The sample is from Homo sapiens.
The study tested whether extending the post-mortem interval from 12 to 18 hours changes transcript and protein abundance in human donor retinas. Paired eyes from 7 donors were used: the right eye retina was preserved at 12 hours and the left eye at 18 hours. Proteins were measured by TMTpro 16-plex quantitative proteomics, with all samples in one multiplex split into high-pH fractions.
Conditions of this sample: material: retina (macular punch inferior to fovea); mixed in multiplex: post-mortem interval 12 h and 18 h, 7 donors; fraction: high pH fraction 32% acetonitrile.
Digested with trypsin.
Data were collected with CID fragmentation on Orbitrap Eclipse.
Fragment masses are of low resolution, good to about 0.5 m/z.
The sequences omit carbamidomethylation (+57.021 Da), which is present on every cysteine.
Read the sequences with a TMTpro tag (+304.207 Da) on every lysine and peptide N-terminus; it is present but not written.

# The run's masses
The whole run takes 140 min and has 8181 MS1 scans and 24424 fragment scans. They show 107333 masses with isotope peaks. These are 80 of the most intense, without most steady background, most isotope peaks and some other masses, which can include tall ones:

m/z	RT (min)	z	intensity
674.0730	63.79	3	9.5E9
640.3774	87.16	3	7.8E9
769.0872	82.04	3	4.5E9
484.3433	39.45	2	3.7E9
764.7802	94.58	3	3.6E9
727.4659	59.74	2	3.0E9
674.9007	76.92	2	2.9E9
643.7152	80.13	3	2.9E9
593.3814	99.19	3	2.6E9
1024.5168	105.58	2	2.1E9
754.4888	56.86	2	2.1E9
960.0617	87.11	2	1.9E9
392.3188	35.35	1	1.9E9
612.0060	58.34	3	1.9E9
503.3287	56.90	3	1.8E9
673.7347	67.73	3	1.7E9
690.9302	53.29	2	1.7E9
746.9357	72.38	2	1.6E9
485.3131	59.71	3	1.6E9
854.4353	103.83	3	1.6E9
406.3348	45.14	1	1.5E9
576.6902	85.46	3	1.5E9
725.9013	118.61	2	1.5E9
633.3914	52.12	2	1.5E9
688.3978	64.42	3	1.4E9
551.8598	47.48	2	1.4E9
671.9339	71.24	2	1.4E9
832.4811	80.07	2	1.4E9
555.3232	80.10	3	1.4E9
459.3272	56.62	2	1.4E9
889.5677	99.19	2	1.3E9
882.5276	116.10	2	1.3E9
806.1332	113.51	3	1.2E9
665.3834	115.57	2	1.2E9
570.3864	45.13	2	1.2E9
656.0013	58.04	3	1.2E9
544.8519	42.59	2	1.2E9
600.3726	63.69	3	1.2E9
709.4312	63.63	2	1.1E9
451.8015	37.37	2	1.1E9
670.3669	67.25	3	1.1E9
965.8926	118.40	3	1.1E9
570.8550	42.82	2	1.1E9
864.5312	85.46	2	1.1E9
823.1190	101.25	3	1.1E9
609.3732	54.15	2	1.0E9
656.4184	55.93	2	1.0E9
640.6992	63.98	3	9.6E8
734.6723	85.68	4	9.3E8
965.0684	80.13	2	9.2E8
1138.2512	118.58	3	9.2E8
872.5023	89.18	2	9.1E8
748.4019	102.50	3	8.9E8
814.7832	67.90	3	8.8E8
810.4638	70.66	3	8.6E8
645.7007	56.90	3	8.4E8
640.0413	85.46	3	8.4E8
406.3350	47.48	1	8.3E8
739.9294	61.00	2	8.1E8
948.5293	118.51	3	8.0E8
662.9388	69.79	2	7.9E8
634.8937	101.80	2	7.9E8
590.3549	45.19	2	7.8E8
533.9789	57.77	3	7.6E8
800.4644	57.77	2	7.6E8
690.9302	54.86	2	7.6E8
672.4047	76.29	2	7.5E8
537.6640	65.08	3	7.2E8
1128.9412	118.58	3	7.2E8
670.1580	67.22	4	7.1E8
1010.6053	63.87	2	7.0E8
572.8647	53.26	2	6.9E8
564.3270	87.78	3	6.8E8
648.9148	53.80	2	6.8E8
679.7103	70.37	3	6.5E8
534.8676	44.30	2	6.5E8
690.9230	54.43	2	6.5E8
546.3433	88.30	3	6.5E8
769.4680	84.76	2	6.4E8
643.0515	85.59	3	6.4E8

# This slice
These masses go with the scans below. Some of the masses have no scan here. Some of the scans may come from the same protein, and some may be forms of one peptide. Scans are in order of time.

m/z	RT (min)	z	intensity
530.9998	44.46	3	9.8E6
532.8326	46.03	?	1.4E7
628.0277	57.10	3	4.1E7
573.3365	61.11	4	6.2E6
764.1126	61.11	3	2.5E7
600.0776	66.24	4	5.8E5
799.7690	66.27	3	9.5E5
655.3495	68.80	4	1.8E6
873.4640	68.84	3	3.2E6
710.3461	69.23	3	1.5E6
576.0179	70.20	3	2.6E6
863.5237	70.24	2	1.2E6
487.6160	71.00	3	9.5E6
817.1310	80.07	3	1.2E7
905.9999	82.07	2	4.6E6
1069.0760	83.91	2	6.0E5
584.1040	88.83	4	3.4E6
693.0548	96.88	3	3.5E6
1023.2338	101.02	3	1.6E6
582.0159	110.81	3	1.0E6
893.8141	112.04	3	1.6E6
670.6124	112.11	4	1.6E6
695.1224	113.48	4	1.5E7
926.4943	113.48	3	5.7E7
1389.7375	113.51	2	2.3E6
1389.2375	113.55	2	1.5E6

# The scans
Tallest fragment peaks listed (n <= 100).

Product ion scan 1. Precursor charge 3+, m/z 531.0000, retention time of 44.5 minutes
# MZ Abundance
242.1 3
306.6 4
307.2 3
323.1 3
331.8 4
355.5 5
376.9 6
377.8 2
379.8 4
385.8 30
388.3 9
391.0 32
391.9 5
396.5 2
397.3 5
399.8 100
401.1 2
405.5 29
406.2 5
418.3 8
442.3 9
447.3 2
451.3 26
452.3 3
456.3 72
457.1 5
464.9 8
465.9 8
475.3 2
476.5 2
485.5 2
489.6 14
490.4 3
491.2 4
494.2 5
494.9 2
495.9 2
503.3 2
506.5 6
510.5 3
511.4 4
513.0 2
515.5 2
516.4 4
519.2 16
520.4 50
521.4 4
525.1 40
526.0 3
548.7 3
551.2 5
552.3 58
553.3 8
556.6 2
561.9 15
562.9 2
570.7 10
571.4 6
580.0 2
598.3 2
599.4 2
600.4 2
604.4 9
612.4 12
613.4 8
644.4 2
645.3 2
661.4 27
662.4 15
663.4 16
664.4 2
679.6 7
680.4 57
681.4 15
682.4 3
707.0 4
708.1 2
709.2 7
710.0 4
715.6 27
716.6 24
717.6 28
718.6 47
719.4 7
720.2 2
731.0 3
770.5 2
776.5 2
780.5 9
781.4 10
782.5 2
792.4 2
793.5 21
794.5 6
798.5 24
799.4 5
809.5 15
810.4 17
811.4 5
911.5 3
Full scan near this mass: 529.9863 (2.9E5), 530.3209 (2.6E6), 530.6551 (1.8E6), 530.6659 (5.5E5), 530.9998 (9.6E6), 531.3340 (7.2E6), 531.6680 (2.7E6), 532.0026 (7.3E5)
Fragment assignments:
ion	m/z
y1 +K	451.3
y2 +T	552.3
y3 +Q	680.4
y4 +L	793.5
y4++	397.3
b2 +SV	491.2
b3 +I	604.4
b4 +G	661.4
b5 +H	798.5
b5++	399.8
b6 +L	911.5
b6++	456.3
b7++ +Q	520.4
b8++ +T	570.7
y3-NH3	663.4
y4-H2O++	388.3
b5-H2O	780.5
b5-H2O++	391.0
b8-H2O++	561.9
prec-H2O+++	525.1
y1 isotope	452.3
y2 isotope	553.3
y3-NH3 isotope	664.4
y3 isotope	681.4
y4 isotope	794.5
b5 isotope	799.4
Call: SVIGHLQTK
Chance of being right: 0.99
Source protein: Isocitrate dehydrogenase [NAD] subunit beta, mitochondrial (IDH3B, O43837)

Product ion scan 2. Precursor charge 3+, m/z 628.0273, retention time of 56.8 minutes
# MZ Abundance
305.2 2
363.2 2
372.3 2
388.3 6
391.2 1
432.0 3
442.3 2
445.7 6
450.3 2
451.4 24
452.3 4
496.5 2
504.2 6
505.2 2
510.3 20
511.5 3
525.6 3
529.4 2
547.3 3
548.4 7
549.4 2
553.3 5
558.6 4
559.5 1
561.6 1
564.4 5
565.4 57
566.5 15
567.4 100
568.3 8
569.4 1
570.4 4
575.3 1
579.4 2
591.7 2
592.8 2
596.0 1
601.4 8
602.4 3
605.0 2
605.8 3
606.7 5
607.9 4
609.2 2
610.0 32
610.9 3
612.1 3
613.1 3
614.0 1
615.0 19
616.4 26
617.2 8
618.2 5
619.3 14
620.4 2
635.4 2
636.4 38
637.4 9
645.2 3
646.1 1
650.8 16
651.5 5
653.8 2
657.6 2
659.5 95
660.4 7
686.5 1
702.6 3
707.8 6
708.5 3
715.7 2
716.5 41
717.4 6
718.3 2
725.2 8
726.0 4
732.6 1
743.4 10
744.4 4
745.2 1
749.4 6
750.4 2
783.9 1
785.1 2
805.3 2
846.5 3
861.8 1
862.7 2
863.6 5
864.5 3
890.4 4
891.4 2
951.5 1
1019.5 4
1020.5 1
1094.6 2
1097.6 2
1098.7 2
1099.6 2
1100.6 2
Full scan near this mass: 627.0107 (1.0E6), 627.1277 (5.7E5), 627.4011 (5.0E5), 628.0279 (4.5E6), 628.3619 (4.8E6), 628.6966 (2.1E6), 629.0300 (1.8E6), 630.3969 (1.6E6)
Fragment assignments:
ion	m/z
y1 +K	451.4
y2 +N	565.4
y3 +A	636.4
y4 +L	749.4
y5 +N	863.6
y7++ +FE	570.4
b1 +H	442.3
b2 +S	529.4
b4 +TI	743.4
b5 +F	890.4
b5++	445.7
b6 +E	1019.5
b6++	510.3
b7++ +N	567.4
b9++ +LA	659.5
b10++ +N	716.5
y3-NH3	619.3
b4-H2O	725.2
b8-H2O++	615.0
b9-H2O++ or b9-NH3++	650.8
y1 isotope	452.3
y2 isotope	566.5
y3-NH3 isotope	620.4
y3 isotope	637.4
b4 isotope	744.4
y4 isotope	750.4
y5 isotope	864.5
b5 isotope	891.4
b6 isotope	1020.5
Call: HSTIFENLANK
Chance of being right: 0.99
Source protein: Serotransferrin (TF, P02787)

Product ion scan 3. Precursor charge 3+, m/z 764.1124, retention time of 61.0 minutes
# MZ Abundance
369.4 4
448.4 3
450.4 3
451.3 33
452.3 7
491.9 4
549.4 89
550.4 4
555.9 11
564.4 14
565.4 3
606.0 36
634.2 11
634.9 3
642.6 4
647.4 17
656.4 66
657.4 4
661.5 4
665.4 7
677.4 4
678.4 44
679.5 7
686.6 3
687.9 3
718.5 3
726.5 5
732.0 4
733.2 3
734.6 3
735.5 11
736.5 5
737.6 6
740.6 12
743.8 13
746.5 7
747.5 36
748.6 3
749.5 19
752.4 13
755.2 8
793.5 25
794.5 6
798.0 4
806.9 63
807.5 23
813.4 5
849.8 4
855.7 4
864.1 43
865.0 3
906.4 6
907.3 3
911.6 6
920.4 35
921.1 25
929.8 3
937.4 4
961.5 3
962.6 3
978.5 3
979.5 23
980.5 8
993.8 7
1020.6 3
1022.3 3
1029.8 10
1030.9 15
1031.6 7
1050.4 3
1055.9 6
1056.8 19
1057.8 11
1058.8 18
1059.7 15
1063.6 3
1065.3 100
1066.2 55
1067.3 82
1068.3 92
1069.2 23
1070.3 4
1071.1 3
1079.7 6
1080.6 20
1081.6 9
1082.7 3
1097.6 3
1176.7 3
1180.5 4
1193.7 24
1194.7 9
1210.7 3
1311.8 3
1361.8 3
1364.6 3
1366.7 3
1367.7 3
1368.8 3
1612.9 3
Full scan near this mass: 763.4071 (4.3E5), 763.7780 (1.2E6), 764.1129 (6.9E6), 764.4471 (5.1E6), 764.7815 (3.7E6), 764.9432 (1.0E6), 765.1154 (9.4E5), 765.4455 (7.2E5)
Fragment assignments:
ion	m/z
y1 +K	451.3
y2 +L	564.4
y3 +N	678.4
y4 +D	793.5
y5 +W	979.5
y6 +T	1080.6
y7 +L	1193.7
b1 +K	737.6
b5	1097.6
b5++	549.4
b6 +L	1210.7
b6++	606.0
b7 +T	1311.8
b7++	656.4
b8++ +W	749.5
b9 +D	1612.9
b9++	806.9
b10++ +N	864.1
b11++ +L	920.4
y5-H2O	961.5
y7-NH3	1176.7
b5-H2O	1079.7
b7-H2O++	647.4
b8-H2O++	740.6
y1 isotope	452.3
y2 isotope	565.4
y3 isotope	679.5
y4 isotope	794.5
y5 isotope	980.5
y6 isotope	1081.6
y7 isotope	1194.7
Call: KSASDLTWDNLK
Chance of being right: 0.99
Source protein: Serotransferrin (TF, P02787)

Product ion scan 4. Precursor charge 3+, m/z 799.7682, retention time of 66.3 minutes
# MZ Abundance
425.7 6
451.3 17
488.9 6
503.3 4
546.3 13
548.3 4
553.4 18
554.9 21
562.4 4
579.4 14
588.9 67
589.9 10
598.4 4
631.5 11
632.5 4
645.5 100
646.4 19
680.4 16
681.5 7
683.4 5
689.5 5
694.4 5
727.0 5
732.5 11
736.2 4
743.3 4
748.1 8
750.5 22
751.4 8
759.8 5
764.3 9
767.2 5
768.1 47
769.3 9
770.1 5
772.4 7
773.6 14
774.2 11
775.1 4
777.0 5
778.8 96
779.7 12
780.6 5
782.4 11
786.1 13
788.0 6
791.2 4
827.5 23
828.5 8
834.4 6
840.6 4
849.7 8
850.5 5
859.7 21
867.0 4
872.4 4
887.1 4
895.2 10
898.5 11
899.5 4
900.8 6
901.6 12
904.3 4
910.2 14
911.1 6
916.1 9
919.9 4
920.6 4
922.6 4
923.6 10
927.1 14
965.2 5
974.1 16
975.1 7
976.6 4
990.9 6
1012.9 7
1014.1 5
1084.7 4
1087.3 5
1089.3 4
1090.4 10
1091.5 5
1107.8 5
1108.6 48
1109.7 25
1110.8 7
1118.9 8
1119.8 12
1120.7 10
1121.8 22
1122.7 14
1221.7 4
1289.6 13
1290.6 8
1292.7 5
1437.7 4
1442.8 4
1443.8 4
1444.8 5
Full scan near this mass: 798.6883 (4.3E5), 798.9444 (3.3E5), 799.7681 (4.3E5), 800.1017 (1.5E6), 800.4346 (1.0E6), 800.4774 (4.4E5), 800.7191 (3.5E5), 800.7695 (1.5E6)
Fragment assignments:
ion	m/z
y1 +K	451.3
y2 +Q	579.4
y3 +T	680.4
y4 +F	827.5
y5 +A	898.5
y7 +PL	1108.6
y7++	554.9
y8 +L	1221.7
y9 +A	1292.7
y14++	923.6
b3 +SCM	683.4
b4 +V	782.4
b7++ +GHE	553.4
b8++ +A	588.9
b9 +L	1289.6
b9++	645.5
b11++ +PL	750.5
b12++ +A	786.1
b13++ +F	859.7
b14++ +T	910.2
b15++ +Q	974.1
y2-NH3	562.4
b4-H2O	764.3
y3 isotope	681.5
y4 isotope	828.5
y5 isotope	899.5
y7 isotope	1109.7
b9 isotope	1290.6
Call: SCMVGHEALPLAFTQK
Chance of being right: 0.99
Source protein: Immunoglobulin heavy constant alpha 1 (IGHA1, P01876) (or a close relative)

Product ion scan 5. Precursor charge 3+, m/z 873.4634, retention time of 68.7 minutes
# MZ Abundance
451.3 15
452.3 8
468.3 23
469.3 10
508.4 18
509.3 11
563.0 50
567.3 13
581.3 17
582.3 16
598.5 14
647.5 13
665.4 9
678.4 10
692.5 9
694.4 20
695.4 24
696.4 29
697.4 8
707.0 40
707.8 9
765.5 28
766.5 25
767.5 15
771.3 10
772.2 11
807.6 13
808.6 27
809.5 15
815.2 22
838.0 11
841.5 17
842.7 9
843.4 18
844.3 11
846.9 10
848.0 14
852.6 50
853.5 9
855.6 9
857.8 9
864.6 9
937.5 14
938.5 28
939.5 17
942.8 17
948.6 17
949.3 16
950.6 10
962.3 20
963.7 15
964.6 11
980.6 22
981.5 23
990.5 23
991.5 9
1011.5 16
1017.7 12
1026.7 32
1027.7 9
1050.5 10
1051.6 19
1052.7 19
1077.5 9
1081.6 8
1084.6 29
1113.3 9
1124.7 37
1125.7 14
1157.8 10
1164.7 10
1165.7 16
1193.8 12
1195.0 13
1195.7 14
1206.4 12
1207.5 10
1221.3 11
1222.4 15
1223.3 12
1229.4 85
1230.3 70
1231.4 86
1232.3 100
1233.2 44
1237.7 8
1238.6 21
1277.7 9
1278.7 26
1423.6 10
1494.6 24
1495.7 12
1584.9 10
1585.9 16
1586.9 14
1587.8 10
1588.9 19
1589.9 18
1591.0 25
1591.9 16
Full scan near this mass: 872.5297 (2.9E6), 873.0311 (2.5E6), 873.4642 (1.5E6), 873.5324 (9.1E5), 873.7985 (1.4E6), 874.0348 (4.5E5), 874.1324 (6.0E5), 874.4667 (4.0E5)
Fragment assignments:
ion	m/z
y1 +K	451.3
y5	1124.7
y5++	563.0
y6 +A	1195.7
y8++ +GC	707.0
y9++ +E	771.3
y12++ +FFS	962.3
y13++ +E	1026.7
b2 +FD	567.3
b3 +E	696.4
b4 +F	843.4
b5 +F	990.5
b6 +S	1077.5
b9 +EGC	1423.6
b10 +A	1494.6
y7++ or b3-H2O	678.4
b3 isotope	697.4
b4 isotope	844.3
b5 isotope	991.5
y5 isotope	1125.7
b10 isotope	1495.7
Call: FDEFFSEGCAPGSKK
Chance of being right: 0.99
Source protein: Serotransferrin (TF, P02787)

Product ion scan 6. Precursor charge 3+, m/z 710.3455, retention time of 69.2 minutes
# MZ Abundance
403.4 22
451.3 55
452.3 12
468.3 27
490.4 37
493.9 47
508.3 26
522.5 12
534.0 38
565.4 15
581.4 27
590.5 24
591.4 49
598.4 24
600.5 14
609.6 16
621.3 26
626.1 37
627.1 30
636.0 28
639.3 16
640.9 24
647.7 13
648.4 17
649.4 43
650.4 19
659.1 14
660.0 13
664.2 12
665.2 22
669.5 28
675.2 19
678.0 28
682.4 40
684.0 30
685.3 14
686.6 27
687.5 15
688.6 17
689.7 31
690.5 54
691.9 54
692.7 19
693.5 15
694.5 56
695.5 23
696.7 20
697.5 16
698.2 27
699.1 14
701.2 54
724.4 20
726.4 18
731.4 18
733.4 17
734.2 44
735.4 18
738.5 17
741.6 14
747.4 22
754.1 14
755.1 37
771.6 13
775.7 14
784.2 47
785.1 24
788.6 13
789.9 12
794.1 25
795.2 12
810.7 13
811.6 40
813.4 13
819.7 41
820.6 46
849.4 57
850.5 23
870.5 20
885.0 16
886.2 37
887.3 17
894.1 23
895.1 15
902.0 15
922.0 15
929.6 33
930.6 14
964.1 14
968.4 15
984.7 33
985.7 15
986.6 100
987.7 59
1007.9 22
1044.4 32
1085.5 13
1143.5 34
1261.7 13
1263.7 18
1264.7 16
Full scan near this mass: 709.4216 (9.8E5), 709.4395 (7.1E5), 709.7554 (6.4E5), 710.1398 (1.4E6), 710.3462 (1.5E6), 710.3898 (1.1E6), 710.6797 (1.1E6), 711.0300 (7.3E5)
Fragment assignments:
ion	m/z
y3 +FWR	508.3
y4 +I	621.3
y5 +L	734.2
y6 +D	849.4
y7 +H	986.6
y7++	493.9
y8 +V	1085.5
y10++ +CA	659.1
b3 +SCS	639.3
b4 +S	726.4
b5 +S	813.4
b7 +CA	1044.4
b8 +V	1143.5
b9++ +H	640.9
b11++ +DL	755.1
b12++ +I	811.6
b13++ +F	885.0
b10++ or a4	698.2
y5 isotope	735.4
y6 isotope	850.5
y7 isotope	987.7
Call: SCSSSCAVHDLIFWR
Chance of being right: 0.99
Source protein: Isoform 3 of Reticulon-3 (RTN3, O95197-3) (or a close relative)

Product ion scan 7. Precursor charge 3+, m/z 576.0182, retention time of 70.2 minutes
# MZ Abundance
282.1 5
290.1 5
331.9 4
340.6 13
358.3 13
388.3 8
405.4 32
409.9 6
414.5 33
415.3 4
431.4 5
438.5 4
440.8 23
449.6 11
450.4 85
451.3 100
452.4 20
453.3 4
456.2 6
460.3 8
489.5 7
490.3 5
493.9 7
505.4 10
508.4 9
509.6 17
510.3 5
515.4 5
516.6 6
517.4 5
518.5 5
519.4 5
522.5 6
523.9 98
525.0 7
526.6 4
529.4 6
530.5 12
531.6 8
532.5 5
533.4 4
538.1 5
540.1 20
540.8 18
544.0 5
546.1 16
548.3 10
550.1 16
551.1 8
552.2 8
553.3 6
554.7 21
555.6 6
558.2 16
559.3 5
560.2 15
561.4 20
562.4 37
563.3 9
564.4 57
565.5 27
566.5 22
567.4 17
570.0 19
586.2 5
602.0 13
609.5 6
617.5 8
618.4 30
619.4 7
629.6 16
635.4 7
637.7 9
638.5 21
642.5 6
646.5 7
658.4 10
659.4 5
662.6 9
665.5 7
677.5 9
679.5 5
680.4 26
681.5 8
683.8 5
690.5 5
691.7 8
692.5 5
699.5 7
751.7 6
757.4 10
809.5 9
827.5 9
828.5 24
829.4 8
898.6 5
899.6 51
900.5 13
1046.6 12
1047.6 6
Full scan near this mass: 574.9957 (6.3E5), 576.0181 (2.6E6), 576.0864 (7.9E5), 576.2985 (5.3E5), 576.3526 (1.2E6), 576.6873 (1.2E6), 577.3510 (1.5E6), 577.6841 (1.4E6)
Against scan 4, the neutral mass is about 671.25 Da lighter. The peaks in common include that scan's y1, y3, y4 and y5. Moved by the same mass, divided by the ion's charge: scan 4's b9 to 618.4 (b3 here), b13++ to 523.9 (b7++ here).
Fragment assignments:
ion	m/z
y1 +K	451.3
y3 +TQ	680.4
y4 +F	827.5
y5 +A	898.6
b3 +EAL	618.4
b5 +PL	828.5
b6 +A	899.6
b7 +F	1046.6
b7++	523.9
y2-H2O	561.4
y2-NH3	562.4
y4-H2O	809.5
y4++ or b5++	414.5
prec-H2O+++	570.0
y1 isotope	452.4
y2-NH3 isotope	563.3
b3 isotope	619.4
y3 isotope	681.5
b5 isotope	829.4
b6 isotope	900.5
b7 isotope	1047.6
Call: EALPLAFTQK
Chance of being right: 0.99
Source protein: Immunoglobulin heavy constant alpha 1 (IGHA1, P01876) (or a close relative)

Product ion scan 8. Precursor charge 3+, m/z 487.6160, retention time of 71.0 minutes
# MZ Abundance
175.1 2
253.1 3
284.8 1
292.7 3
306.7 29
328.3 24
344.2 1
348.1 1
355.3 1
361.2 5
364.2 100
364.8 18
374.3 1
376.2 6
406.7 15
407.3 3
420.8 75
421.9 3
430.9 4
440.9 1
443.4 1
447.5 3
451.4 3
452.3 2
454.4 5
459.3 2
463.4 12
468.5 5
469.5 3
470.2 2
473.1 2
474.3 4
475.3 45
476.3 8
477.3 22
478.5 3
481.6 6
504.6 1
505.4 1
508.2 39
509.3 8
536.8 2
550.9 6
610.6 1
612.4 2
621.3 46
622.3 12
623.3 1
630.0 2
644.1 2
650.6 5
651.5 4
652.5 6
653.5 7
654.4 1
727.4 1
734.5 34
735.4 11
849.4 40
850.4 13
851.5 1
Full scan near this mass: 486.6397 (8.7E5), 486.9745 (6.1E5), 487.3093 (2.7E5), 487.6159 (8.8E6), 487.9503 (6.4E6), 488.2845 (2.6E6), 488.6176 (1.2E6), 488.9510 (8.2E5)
Relative to scan 6, the neutral mass is about 668.19 Da lighter. Recurring here: scan 6's y3, y4, y5 and y6. Shifted by that mass, divided by the ion's charge: scan 6's b7 to 376.2 (b1 here), b8 to 475.3 (b2 here), b9++ to 306.7 (b3++ here), b11++ to 420.8 (b5++ here), b12++ to 477.3 (b6++ here).
Fragment assignments:
ion	m/z
y2 +WR	361.2
y3 +F	508.2
y4 +I	621.3
y5 +L	734.5
y6 +D	849.4
b1 +A	376.2
b2 +V	475.3
b3++ +H	306.7
b4 +D	727.4
b4++	364.2
b5++ +L	420.8
b6++ +I	477.3
b7++ +F	550.9
b8++ +W	644.1
b2 isotope	476.3
y3 isotope	509.3
y4 isotope	622.3
y5 isotope	735.4
y6 isotope	850.4
Call: AVHDLIFWR
Chance of being right: 0.99
Source protein: Isoform 3 of Reticulon-3 (RTN3, O95197-3) (or a close relative)

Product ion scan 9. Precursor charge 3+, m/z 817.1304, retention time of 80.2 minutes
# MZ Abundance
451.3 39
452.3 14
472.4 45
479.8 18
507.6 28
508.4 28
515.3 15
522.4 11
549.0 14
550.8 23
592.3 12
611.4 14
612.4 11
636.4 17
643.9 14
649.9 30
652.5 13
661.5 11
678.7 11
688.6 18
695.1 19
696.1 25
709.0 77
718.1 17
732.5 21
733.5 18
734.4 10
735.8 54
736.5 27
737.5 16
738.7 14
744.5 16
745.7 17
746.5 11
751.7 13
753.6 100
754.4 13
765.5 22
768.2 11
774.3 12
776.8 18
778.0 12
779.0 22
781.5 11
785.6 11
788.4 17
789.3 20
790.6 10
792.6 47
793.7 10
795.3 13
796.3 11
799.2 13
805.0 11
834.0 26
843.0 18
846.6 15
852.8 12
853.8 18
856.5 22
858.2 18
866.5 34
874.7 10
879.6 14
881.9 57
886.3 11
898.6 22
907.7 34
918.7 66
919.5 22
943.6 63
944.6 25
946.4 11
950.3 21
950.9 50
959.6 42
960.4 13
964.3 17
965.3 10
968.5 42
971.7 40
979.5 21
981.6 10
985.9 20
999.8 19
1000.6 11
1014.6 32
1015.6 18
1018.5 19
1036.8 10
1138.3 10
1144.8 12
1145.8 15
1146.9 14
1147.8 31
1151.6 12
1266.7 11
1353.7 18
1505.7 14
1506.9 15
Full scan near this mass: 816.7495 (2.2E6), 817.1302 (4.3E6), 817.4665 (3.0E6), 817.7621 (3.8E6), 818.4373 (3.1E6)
Fragment assignments:
ion	m/z
y1 +K	451.3
y2 +G	508.4
y3 +Q	636.4
y4 +E	765.5
y5 +T	866.5
y6 +L	979.5
y8 +GD	1151.6
y9 +D	1266.7
y10 +S	1353.7
b5	846.6
b6 +L	959.6
b7++ +H	549.0
b8++ +S	592.3
b9++ +D	649.9
b10++ +G	678.7
b11++ +D	735.8
b12++ +L	792.6
b13++ +T	843.0
b14++ +E	907.7
b15++ +Q	971.7
y1 isotope	452.3
b6 isotope	960.4
Call: LLTTILHSDGDLTEQGK
Chance of being right: 0.99
Source protein: Sister chromatid cohesion protein PDS5 homolog B (PDS5B, Q9NTI5)

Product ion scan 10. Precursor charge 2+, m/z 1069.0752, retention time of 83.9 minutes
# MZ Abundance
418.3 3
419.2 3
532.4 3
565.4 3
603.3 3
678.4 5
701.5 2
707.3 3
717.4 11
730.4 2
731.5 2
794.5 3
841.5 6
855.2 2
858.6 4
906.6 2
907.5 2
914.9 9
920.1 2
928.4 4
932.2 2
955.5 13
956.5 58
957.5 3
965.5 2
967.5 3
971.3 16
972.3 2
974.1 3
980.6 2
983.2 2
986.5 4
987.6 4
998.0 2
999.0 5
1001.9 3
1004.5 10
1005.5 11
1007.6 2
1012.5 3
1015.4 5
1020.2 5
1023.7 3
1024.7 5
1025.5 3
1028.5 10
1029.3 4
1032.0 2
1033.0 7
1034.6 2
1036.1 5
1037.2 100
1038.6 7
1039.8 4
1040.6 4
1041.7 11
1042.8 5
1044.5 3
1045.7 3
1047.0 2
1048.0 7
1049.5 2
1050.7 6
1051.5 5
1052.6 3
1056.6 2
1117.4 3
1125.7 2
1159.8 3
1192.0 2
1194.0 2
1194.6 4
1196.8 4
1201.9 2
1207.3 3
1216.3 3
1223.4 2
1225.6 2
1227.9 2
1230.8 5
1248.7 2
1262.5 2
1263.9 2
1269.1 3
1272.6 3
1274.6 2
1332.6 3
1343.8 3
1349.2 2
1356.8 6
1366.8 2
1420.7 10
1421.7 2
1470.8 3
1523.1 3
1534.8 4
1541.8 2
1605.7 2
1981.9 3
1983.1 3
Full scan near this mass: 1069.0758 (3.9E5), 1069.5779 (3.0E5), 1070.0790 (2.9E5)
Fragment assignments:
ion	m/z
y6	707.3
y7 +S	794.5
y8 +L	907.5
y13	1420.7
y14 +N	1534.8
y15 +A	1605.7
b2 +NI	532.4
b3 +A	603.3
b4 +N	717.4
b7 +PTA	986.5
b9 +ML	1230.8
b10 +L	1343.8
y3-NH3	418.3
y13 isotope	1421.7
Call: NIANPTAMLLSASNM[Oxidation]LR
Chance of being right: 0.90
Source protein: Isocitrate dehydrogenase [NAD] subunit beta, mitochondrial (IDH3B, O43837)

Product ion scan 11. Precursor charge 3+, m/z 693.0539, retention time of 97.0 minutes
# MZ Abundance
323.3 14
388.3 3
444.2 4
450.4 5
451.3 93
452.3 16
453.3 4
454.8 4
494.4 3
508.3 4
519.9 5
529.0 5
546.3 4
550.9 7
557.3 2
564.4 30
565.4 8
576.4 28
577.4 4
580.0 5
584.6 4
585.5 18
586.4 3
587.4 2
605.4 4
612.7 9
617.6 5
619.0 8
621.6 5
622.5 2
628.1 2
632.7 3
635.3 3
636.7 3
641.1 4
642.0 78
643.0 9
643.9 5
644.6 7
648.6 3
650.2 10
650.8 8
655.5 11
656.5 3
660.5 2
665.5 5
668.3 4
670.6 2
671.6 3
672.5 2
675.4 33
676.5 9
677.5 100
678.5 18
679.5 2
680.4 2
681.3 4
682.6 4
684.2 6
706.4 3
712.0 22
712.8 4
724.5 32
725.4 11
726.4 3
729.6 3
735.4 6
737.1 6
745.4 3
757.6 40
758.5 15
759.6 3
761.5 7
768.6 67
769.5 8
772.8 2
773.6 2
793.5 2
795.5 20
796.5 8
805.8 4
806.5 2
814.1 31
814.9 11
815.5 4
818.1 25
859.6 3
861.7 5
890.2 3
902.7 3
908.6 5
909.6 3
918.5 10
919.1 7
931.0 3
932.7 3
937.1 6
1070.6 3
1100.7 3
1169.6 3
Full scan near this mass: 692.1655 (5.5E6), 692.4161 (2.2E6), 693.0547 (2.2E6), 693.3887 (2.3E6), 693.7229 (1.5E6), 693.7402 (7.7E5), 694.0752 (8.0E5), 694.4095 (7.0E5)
Fragment assignments:
ion	m/z
y1 +K	451.3
y2 +L	564.4
y3 +C	724.5
y4 +A	795.5
y5 +L	908.6
b8	1169.6
b8++	585.5
b9++ +L	642.0
b10++ +A	677.5
b11++ +C	757.6
b12++ +L	814.1
b4-H2O	675.4
b8-H2O++	576.4
y1 isotope	452.3
y2 isotope	565.4
b4-H2O isotope	676.5
y3 isotope	725.4
y4 isotope	796.5
y5 isotope	909.6
Call: SAETFESLLACLK
Chance of being right: 0.99
Source protein: Sister chromatid cohesion protein PDS5 homolog B (PDS5B, Q9NTI5)

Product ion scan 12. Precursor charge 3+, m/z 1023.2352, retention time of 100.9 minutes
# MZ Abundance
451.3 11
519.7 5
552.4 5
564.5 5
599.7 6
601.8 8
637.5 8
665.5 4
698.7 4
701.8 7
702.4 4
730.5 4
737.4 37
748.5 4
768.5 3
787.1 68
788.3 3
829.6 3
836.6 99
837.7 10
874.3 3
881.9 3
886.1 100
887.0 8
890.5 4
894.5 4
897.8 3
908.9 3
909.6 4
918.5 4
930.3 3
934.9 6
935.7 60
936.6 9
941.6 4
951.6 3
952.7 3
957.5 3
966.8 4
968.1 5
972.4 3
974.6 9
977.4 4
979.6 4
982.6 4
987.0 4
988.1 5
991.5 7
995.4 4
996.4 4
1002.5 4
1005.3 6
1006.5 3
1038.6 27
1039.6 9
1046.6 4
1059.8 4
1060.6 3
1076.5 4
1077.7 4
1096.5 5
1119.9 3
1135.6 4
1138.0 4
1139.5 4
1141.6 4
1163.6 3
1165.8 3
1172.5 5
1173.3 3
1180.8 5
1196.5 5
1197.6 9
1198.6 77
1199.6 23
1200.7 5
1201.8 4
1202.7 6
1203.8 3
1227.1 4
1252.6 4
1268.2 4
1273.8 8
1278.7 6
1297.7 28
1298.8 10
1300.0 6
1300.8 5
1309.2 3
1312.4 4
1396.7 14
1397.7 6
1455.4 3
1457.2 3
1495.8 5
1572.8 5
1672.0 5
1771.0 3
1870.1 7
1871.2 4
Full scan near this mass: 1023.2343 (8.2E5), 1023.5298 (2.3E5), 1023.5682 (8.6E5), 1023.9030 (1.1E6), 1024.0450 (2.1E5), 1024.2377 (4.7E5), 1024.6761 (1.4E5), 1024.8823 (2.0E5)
Fragment assignments:
ion	m/z
y1 +K	451.3
y2 +I	564.5
y3 +T	665.5
y5 +M[Oxidation]E	941.6
y6 +P	1038.6
y7 +C	1198.6
y8 +V	1297.7
y9 +V	1396.7
y10 +V	1495.8
b4	748.5
b6 +GL	918.5
b8 +GA	1046.6
b10 +GV	1202.7
b10++	601.8
b11 +A	1273.8
b11++	637.5
b13++ +EA	737.4
b14 +V	1572.8
b14++	787.1
b15 +V	1672.0
b15++	836.6
b16 +V	1771.0
b16++	886.1
b17 +V	1870.1
b17++	935.7
b23++	1309.2
b4-H2O	730.5
y6 isotope	1039.6
y7 isotope	1199.6
b10 isotope	1203.8
y8 isotope	1298.8
y9 isotope	1397.7
b17 isotope	1871.2
Call: GLLCGLGAGVAEAVVVVCPM[Oxidation]ETIK
Chance of being right: 0.99
Source protein: Tricarboxylate transport protein, mitochondrial (SLC25A1, P53007)

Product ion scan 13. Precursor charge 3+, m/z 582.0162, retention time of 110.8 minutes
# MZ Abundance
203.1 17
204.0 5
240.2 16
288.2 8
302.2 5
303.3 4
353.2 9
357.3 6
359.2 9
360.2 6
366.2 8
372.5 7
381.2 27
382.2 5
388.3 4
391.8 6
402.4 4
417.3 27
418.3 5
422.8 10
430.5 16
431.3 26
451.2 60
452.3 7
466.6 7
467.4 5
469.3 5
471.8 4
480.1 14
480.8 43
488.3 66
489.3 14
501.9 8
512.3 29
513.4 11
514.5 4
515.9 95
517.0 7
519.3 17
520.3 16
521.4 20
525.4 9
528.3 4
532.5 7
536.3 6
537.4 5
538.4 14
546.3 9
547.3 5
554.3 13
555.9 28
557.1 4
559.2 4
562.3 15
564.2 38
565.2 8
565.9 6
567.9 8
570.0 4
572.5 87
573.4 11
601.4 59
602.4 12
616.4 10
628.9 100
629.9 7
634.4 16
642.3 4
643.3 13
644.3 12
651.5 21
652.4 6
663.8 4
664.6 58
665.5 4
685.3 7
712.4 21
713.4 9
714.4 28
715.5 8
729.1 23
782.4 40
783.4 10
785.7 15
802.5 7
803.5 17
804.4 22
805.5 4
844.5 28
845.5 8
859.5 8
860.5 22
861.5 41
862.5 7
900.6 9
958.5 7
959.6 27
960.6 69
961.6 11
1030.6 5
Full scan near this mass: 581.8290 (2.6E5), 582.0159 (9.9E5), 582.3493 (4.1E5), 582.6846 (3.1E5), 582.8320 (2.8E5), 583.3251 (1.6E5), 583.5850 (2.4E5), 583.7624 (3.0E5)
Fragment assignments:
ion	m/z
y2 +LR	288.2
y3 +E	417.3
y4 +A	488.3
y5 +L	601.4
y6 +L	714.4
y7 +W	900.6
y7++	451.2
y9++ +PL	555.9
b3 +ELS	634.4
b5 +PL	844.5
b6 +W	1030.6
b6++	515.9
b7++ +L	572.5
b8++ +L	628.9
b9++ +A	664.6
b10++ +E	729.1
b11++ +L	785.7
b3-H2O	616.4
a2	519.3
y3 isotope	418.3
y4 isotope	489.3
y5 isotope	602.4
y6 isotope	715.5
b5 isotope	845.5
Call: ELSPLWLLAELR
Chance of being right: 0.99
Source protein: Serine/threonine-protein kinase 11-interacting protein (STK11IP, Q8N1F8)

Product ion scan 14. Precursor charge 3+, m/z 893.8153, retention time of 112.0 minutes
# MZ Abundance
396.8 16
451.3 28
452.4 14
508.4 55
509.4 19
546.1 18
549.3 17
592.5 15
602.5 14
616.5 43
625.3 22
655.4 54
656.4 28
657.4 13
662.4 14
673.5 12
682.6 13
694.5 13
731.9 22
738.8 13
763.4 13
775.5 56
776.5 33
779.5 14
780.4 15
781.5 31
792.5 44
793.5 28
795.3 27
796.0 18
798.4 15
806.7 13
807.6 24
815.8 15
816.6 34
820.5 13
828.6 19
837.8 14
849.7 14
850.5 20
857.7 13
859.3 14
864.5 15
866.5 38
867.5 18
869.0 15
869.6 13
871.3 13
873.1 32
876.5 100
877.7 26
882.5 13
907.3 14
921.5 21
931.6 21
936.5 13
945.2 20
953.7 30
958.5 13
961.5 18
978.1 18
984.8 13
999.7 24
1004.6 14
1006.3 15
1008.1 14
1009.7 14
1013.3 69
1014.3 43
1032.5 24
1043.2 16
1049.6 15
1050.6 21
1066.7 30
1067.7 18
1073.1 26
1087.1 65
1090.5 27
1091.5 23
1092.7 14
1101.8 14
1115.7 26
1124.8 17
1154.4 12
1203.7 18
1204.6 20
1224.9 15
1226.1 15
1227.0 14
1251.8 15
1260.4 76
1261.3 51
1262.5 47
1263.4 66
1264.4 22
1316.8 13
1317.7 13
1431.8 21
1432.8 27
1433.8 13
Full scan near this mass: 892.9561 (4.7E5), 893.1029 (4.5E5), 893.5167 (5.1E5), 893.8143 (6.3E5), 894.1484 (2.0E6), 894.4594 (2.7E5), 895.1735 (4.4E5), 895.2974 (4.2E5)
Fragment assignments:
ion	m/z
y1 +K	451.3
y2 +G	508.4
y3 +F	655.4
y4 +H	792.5
y5 +E	921.5
y6 +Q	1049.6
y9++ +N[Deamidated]QA	682.6
y14++	1009.7
b2 +ED	549.3
b3 +L	662.4
b4 +I	775.5
b5 +W	961.5
b7 +EL	1203.7
b8 +L	1316.8
b9 +N[Deamidated]	1431.8
b10++ +Q	780.4
b14++	1013.3
y6-NH3	1032.5
y2 isotope	509.4
y3 isotope	656.4
b4 isotope	776.5
y4 isotope	793.5
b8 isotope	1317.7
Call: EDLIWELLN[Deamidated]QAQEHFGK
Chance of being right: 0.85
Also possible: EDLIWELLNQ[Deamidated]AQEHFGK - 0.10
Source protein: Serotransferrin (TF, P02787)

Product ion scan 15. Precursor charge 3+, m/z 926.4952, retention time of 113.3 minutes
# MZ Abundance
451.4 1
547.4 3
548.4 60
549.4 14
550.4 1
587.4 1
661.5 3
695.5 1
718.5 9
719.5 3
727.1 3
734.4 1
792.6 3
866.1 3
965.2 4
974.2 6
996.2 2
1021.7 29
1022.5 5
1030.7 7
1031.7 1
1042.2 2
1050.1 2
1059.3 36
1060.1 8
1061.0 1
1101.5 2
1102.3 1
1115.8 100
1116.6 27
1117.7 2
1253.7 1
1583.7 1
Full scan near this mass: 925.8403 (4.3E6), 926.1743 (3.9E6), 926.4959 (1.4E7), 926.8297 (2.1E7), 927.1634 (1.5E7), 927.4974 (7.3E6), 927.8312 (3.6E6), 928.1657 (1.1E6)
Fragment assignments:
ion	m/z
y1 +K	451.4
y2 +P	548.4
y3 +I	661.5
y4 +G	718.5
b4	734.4
b8	1253.7
b10++ +QA	727.1
b11 +M	1583.7
b11++	792.6
b12++ +F	866.1
b14++ +DT	974.2
b16++ +LG	1059.3
b17++ +I	1115.8
b14-H2O++	965.2
b15-H2O++	1021.7
y2 isotope	549.4
y4 isotope	719.5
Call: NSEVYQEVQAMFDTLGIPK
Chance of being right: 0.90
Source protein: Protein FAM98B (FAM98B, Q52LJ0)

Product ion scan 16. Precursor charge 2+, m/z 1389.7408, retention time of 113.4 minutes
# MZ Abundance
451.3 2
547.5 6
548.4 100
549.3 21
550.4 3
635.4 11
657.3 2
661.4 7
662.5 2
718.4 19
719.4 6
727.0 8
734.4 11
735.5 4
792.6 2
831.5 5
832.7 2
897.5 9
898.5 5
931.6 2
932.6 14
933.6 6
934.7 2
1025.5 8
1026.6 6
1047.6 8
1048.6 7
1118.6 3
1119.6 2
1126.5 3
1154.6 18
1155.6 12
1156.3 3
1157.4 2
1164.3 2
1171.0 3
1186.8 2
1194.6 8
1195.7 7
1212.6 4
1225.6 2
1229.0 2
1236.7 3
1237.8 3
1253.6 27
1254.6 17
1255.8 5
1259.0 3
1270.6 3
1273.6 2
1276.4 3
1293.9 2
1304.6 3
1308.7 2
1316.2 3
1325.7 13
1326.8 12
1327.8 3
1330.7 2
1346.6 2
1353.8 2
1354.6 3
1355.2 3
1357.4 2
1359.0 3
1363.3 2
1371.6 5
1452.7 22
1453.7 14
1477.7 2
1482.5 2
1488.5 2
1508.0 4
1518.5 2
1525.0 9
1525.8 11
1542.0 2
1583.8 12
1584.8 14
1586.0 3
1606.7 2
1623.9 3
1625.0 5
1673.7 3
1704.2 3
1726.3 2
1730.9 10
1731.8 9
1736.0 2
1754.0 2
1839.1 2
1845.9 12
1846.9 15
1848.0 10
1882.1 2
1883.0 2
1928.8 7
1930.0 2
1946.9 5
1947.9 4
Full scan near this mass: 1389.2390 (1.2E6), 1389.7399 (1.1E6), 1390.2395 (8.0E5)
Fragment assignments:
ion	m/z
y1 +K	451.3
y2 +P	548.4
y3 +I	661.4
y4 +G	718.4
y5 +L	831.5
y6 +T	932.6
y7 +D	1047.6
y8 +F	1194.6
y9 +M	1325.7
y11 +QA	1525.0
y12 +V	1623.9
b3 +NSE	635.4
b4 +V	734.4
b5 +Y	897.5
b6 +Q	1025.5
b7 +E	1154.6
b8 +V	1253.6
b10 +QA	1452.7
b11 +M	1583.8
b12 +F	1730.9
b13 +D	1845.9
b14 +T	1946.9
y9-NH3	1308.7
y13-NH3	1736.0
b8-NH3	1236.7
a7	1126.5
a8	1225.6
a9	1353.8
y2 isotope	549.3
y3 isotope	662.5
y4 isotope	719.4
b4 isotope	735.5
y5 isotope	832.7
b5 isotope	898.5
y6 isotope	933.6
b6 isotope	1026.6
y7 isotope	1048.6
b7 isotope	1155.6
y8 isotope	1195.7
b8 isotope	1254.6
y9 isotope	1326.8
b10 isotope	1453.7
b11 isotope	1584.8
b12 isotope	1731.8
b13 isotope	1846.9
b14 isotope	1947.9
Call: NSEVYQEVQAMFDTLGIPK picked at isotope +1
Chance of being right: 0.98
Source protein: Protein FAM98B (FAM98B, Q52LJ0)

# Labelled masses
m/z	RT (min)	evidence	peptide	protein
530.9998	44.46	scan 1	SVIGHLQTK	IDH3B
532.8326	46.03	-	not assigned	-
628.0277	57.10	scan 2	HSTIFENLANK	TF
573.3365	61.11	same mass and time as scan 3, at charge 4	KSASDLTWDNLK	TF
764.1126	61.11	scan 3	KSASDLTWDNLK	TF
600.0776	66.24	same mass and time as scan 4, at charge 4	SCMVGHEALPLAFTQK	IGHA1 (or a close relative)
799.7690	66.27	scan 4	SCMVGHEALPLAFTQK	IGHA1 (or a close relative)
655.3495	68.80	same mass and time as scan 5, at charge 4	FDEFFSEGCAPGSKK	TF
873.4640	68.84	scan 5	FDEFFSEGCAPGSKK	TF
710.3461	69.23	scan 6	SCSSSCAVHDLIFWR	RTN3 (or a close relative)
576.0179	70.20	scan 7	EALPLAFTQK	IGHA1 (or a close relative)
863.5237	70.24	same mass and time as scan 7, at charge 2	EALPLAFTQK	IGHA1 (or a close relative)
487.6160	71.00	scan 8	AVHDLIFWR	RTN3 (or a close relative)
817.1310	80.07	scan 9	LLTTILHSDGDLTEQGK	PDS5B
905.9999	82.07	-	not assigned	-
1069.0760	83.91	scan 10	NIANPTAMLLSASNM[Oxidation]LR	IDH3B
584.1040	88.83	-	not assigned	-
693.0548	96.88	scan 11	SAETFESLLACLK	PDS5B
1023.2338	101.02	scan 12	GLLCGLGAGVAEAVVVVCPM[Oxidation]ETIK	SLC25A1
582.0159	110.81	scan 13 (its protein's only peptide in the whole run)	ELSPLWLLAELR	STK11IP (rests on one peptide)
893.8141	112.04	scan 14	EDLIWELLN[Deamidated]QAQEHFGK (site uncertain)	TF
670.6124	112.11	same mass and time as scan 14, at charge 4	EDLIWELLN[Deamidated]QAQEHFGK (site uncertain)	TF
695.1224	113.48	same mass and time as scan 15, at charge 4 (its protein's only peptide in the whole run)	NSEVYQEVQAMFDTLGIPK	FAM98B (rests on one peptide)
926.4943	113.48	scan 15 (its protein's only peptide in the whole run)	NSEVYQEVQAMFDTLGIPK	FAM98B (rests on one peptide)
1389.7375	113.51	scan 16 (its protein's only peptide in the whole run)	NSEVYQEVQAMFDTLGIPK picked at isotope +1	FAM98B (rests on one peptide)
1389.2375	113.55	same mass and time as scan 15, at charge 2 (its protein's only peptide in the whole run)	NSEVYQEVQAMFDTLGIPK	FAM98B (rests on one peptide)

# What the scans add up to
- Scans 1 and 10: 2 peptides of Isocitrate dehydrogenase [NAD] subunit beta, mitochondrial (IDH3B, O43837). These scans cover residues 318-334 and 375-383 of its 385 residues.
- Scans 2, 3, 5 and 14: 4 peptides of Serotransferrin (TF, P02787). These scans cover residues 226-236, 279-295, 453-464 and 495-509 of its 698 residues.
- Scans 4 and 7: 2 peptides of Immunoglobulin heavy constant alpha 1 (IGHA1, P01876). These scans cover residues 312-327 of its 398 residues. Each could also come from a close relative.
- Scans 6 and 8: 2 peptides of Isoform 3 of Reticulon-3 (RTN3, O95197-3). These scans cover residues 41-55 of its 236 residues. Each could also come from a close relative.
- Scans 9 and 11: 2 peptides of Sister chromatid cohesion protein PDS5 homolog B (PDS5B, Q9NTI5). These scans cover residues 666-678 and 853-869 of its 1447 residues.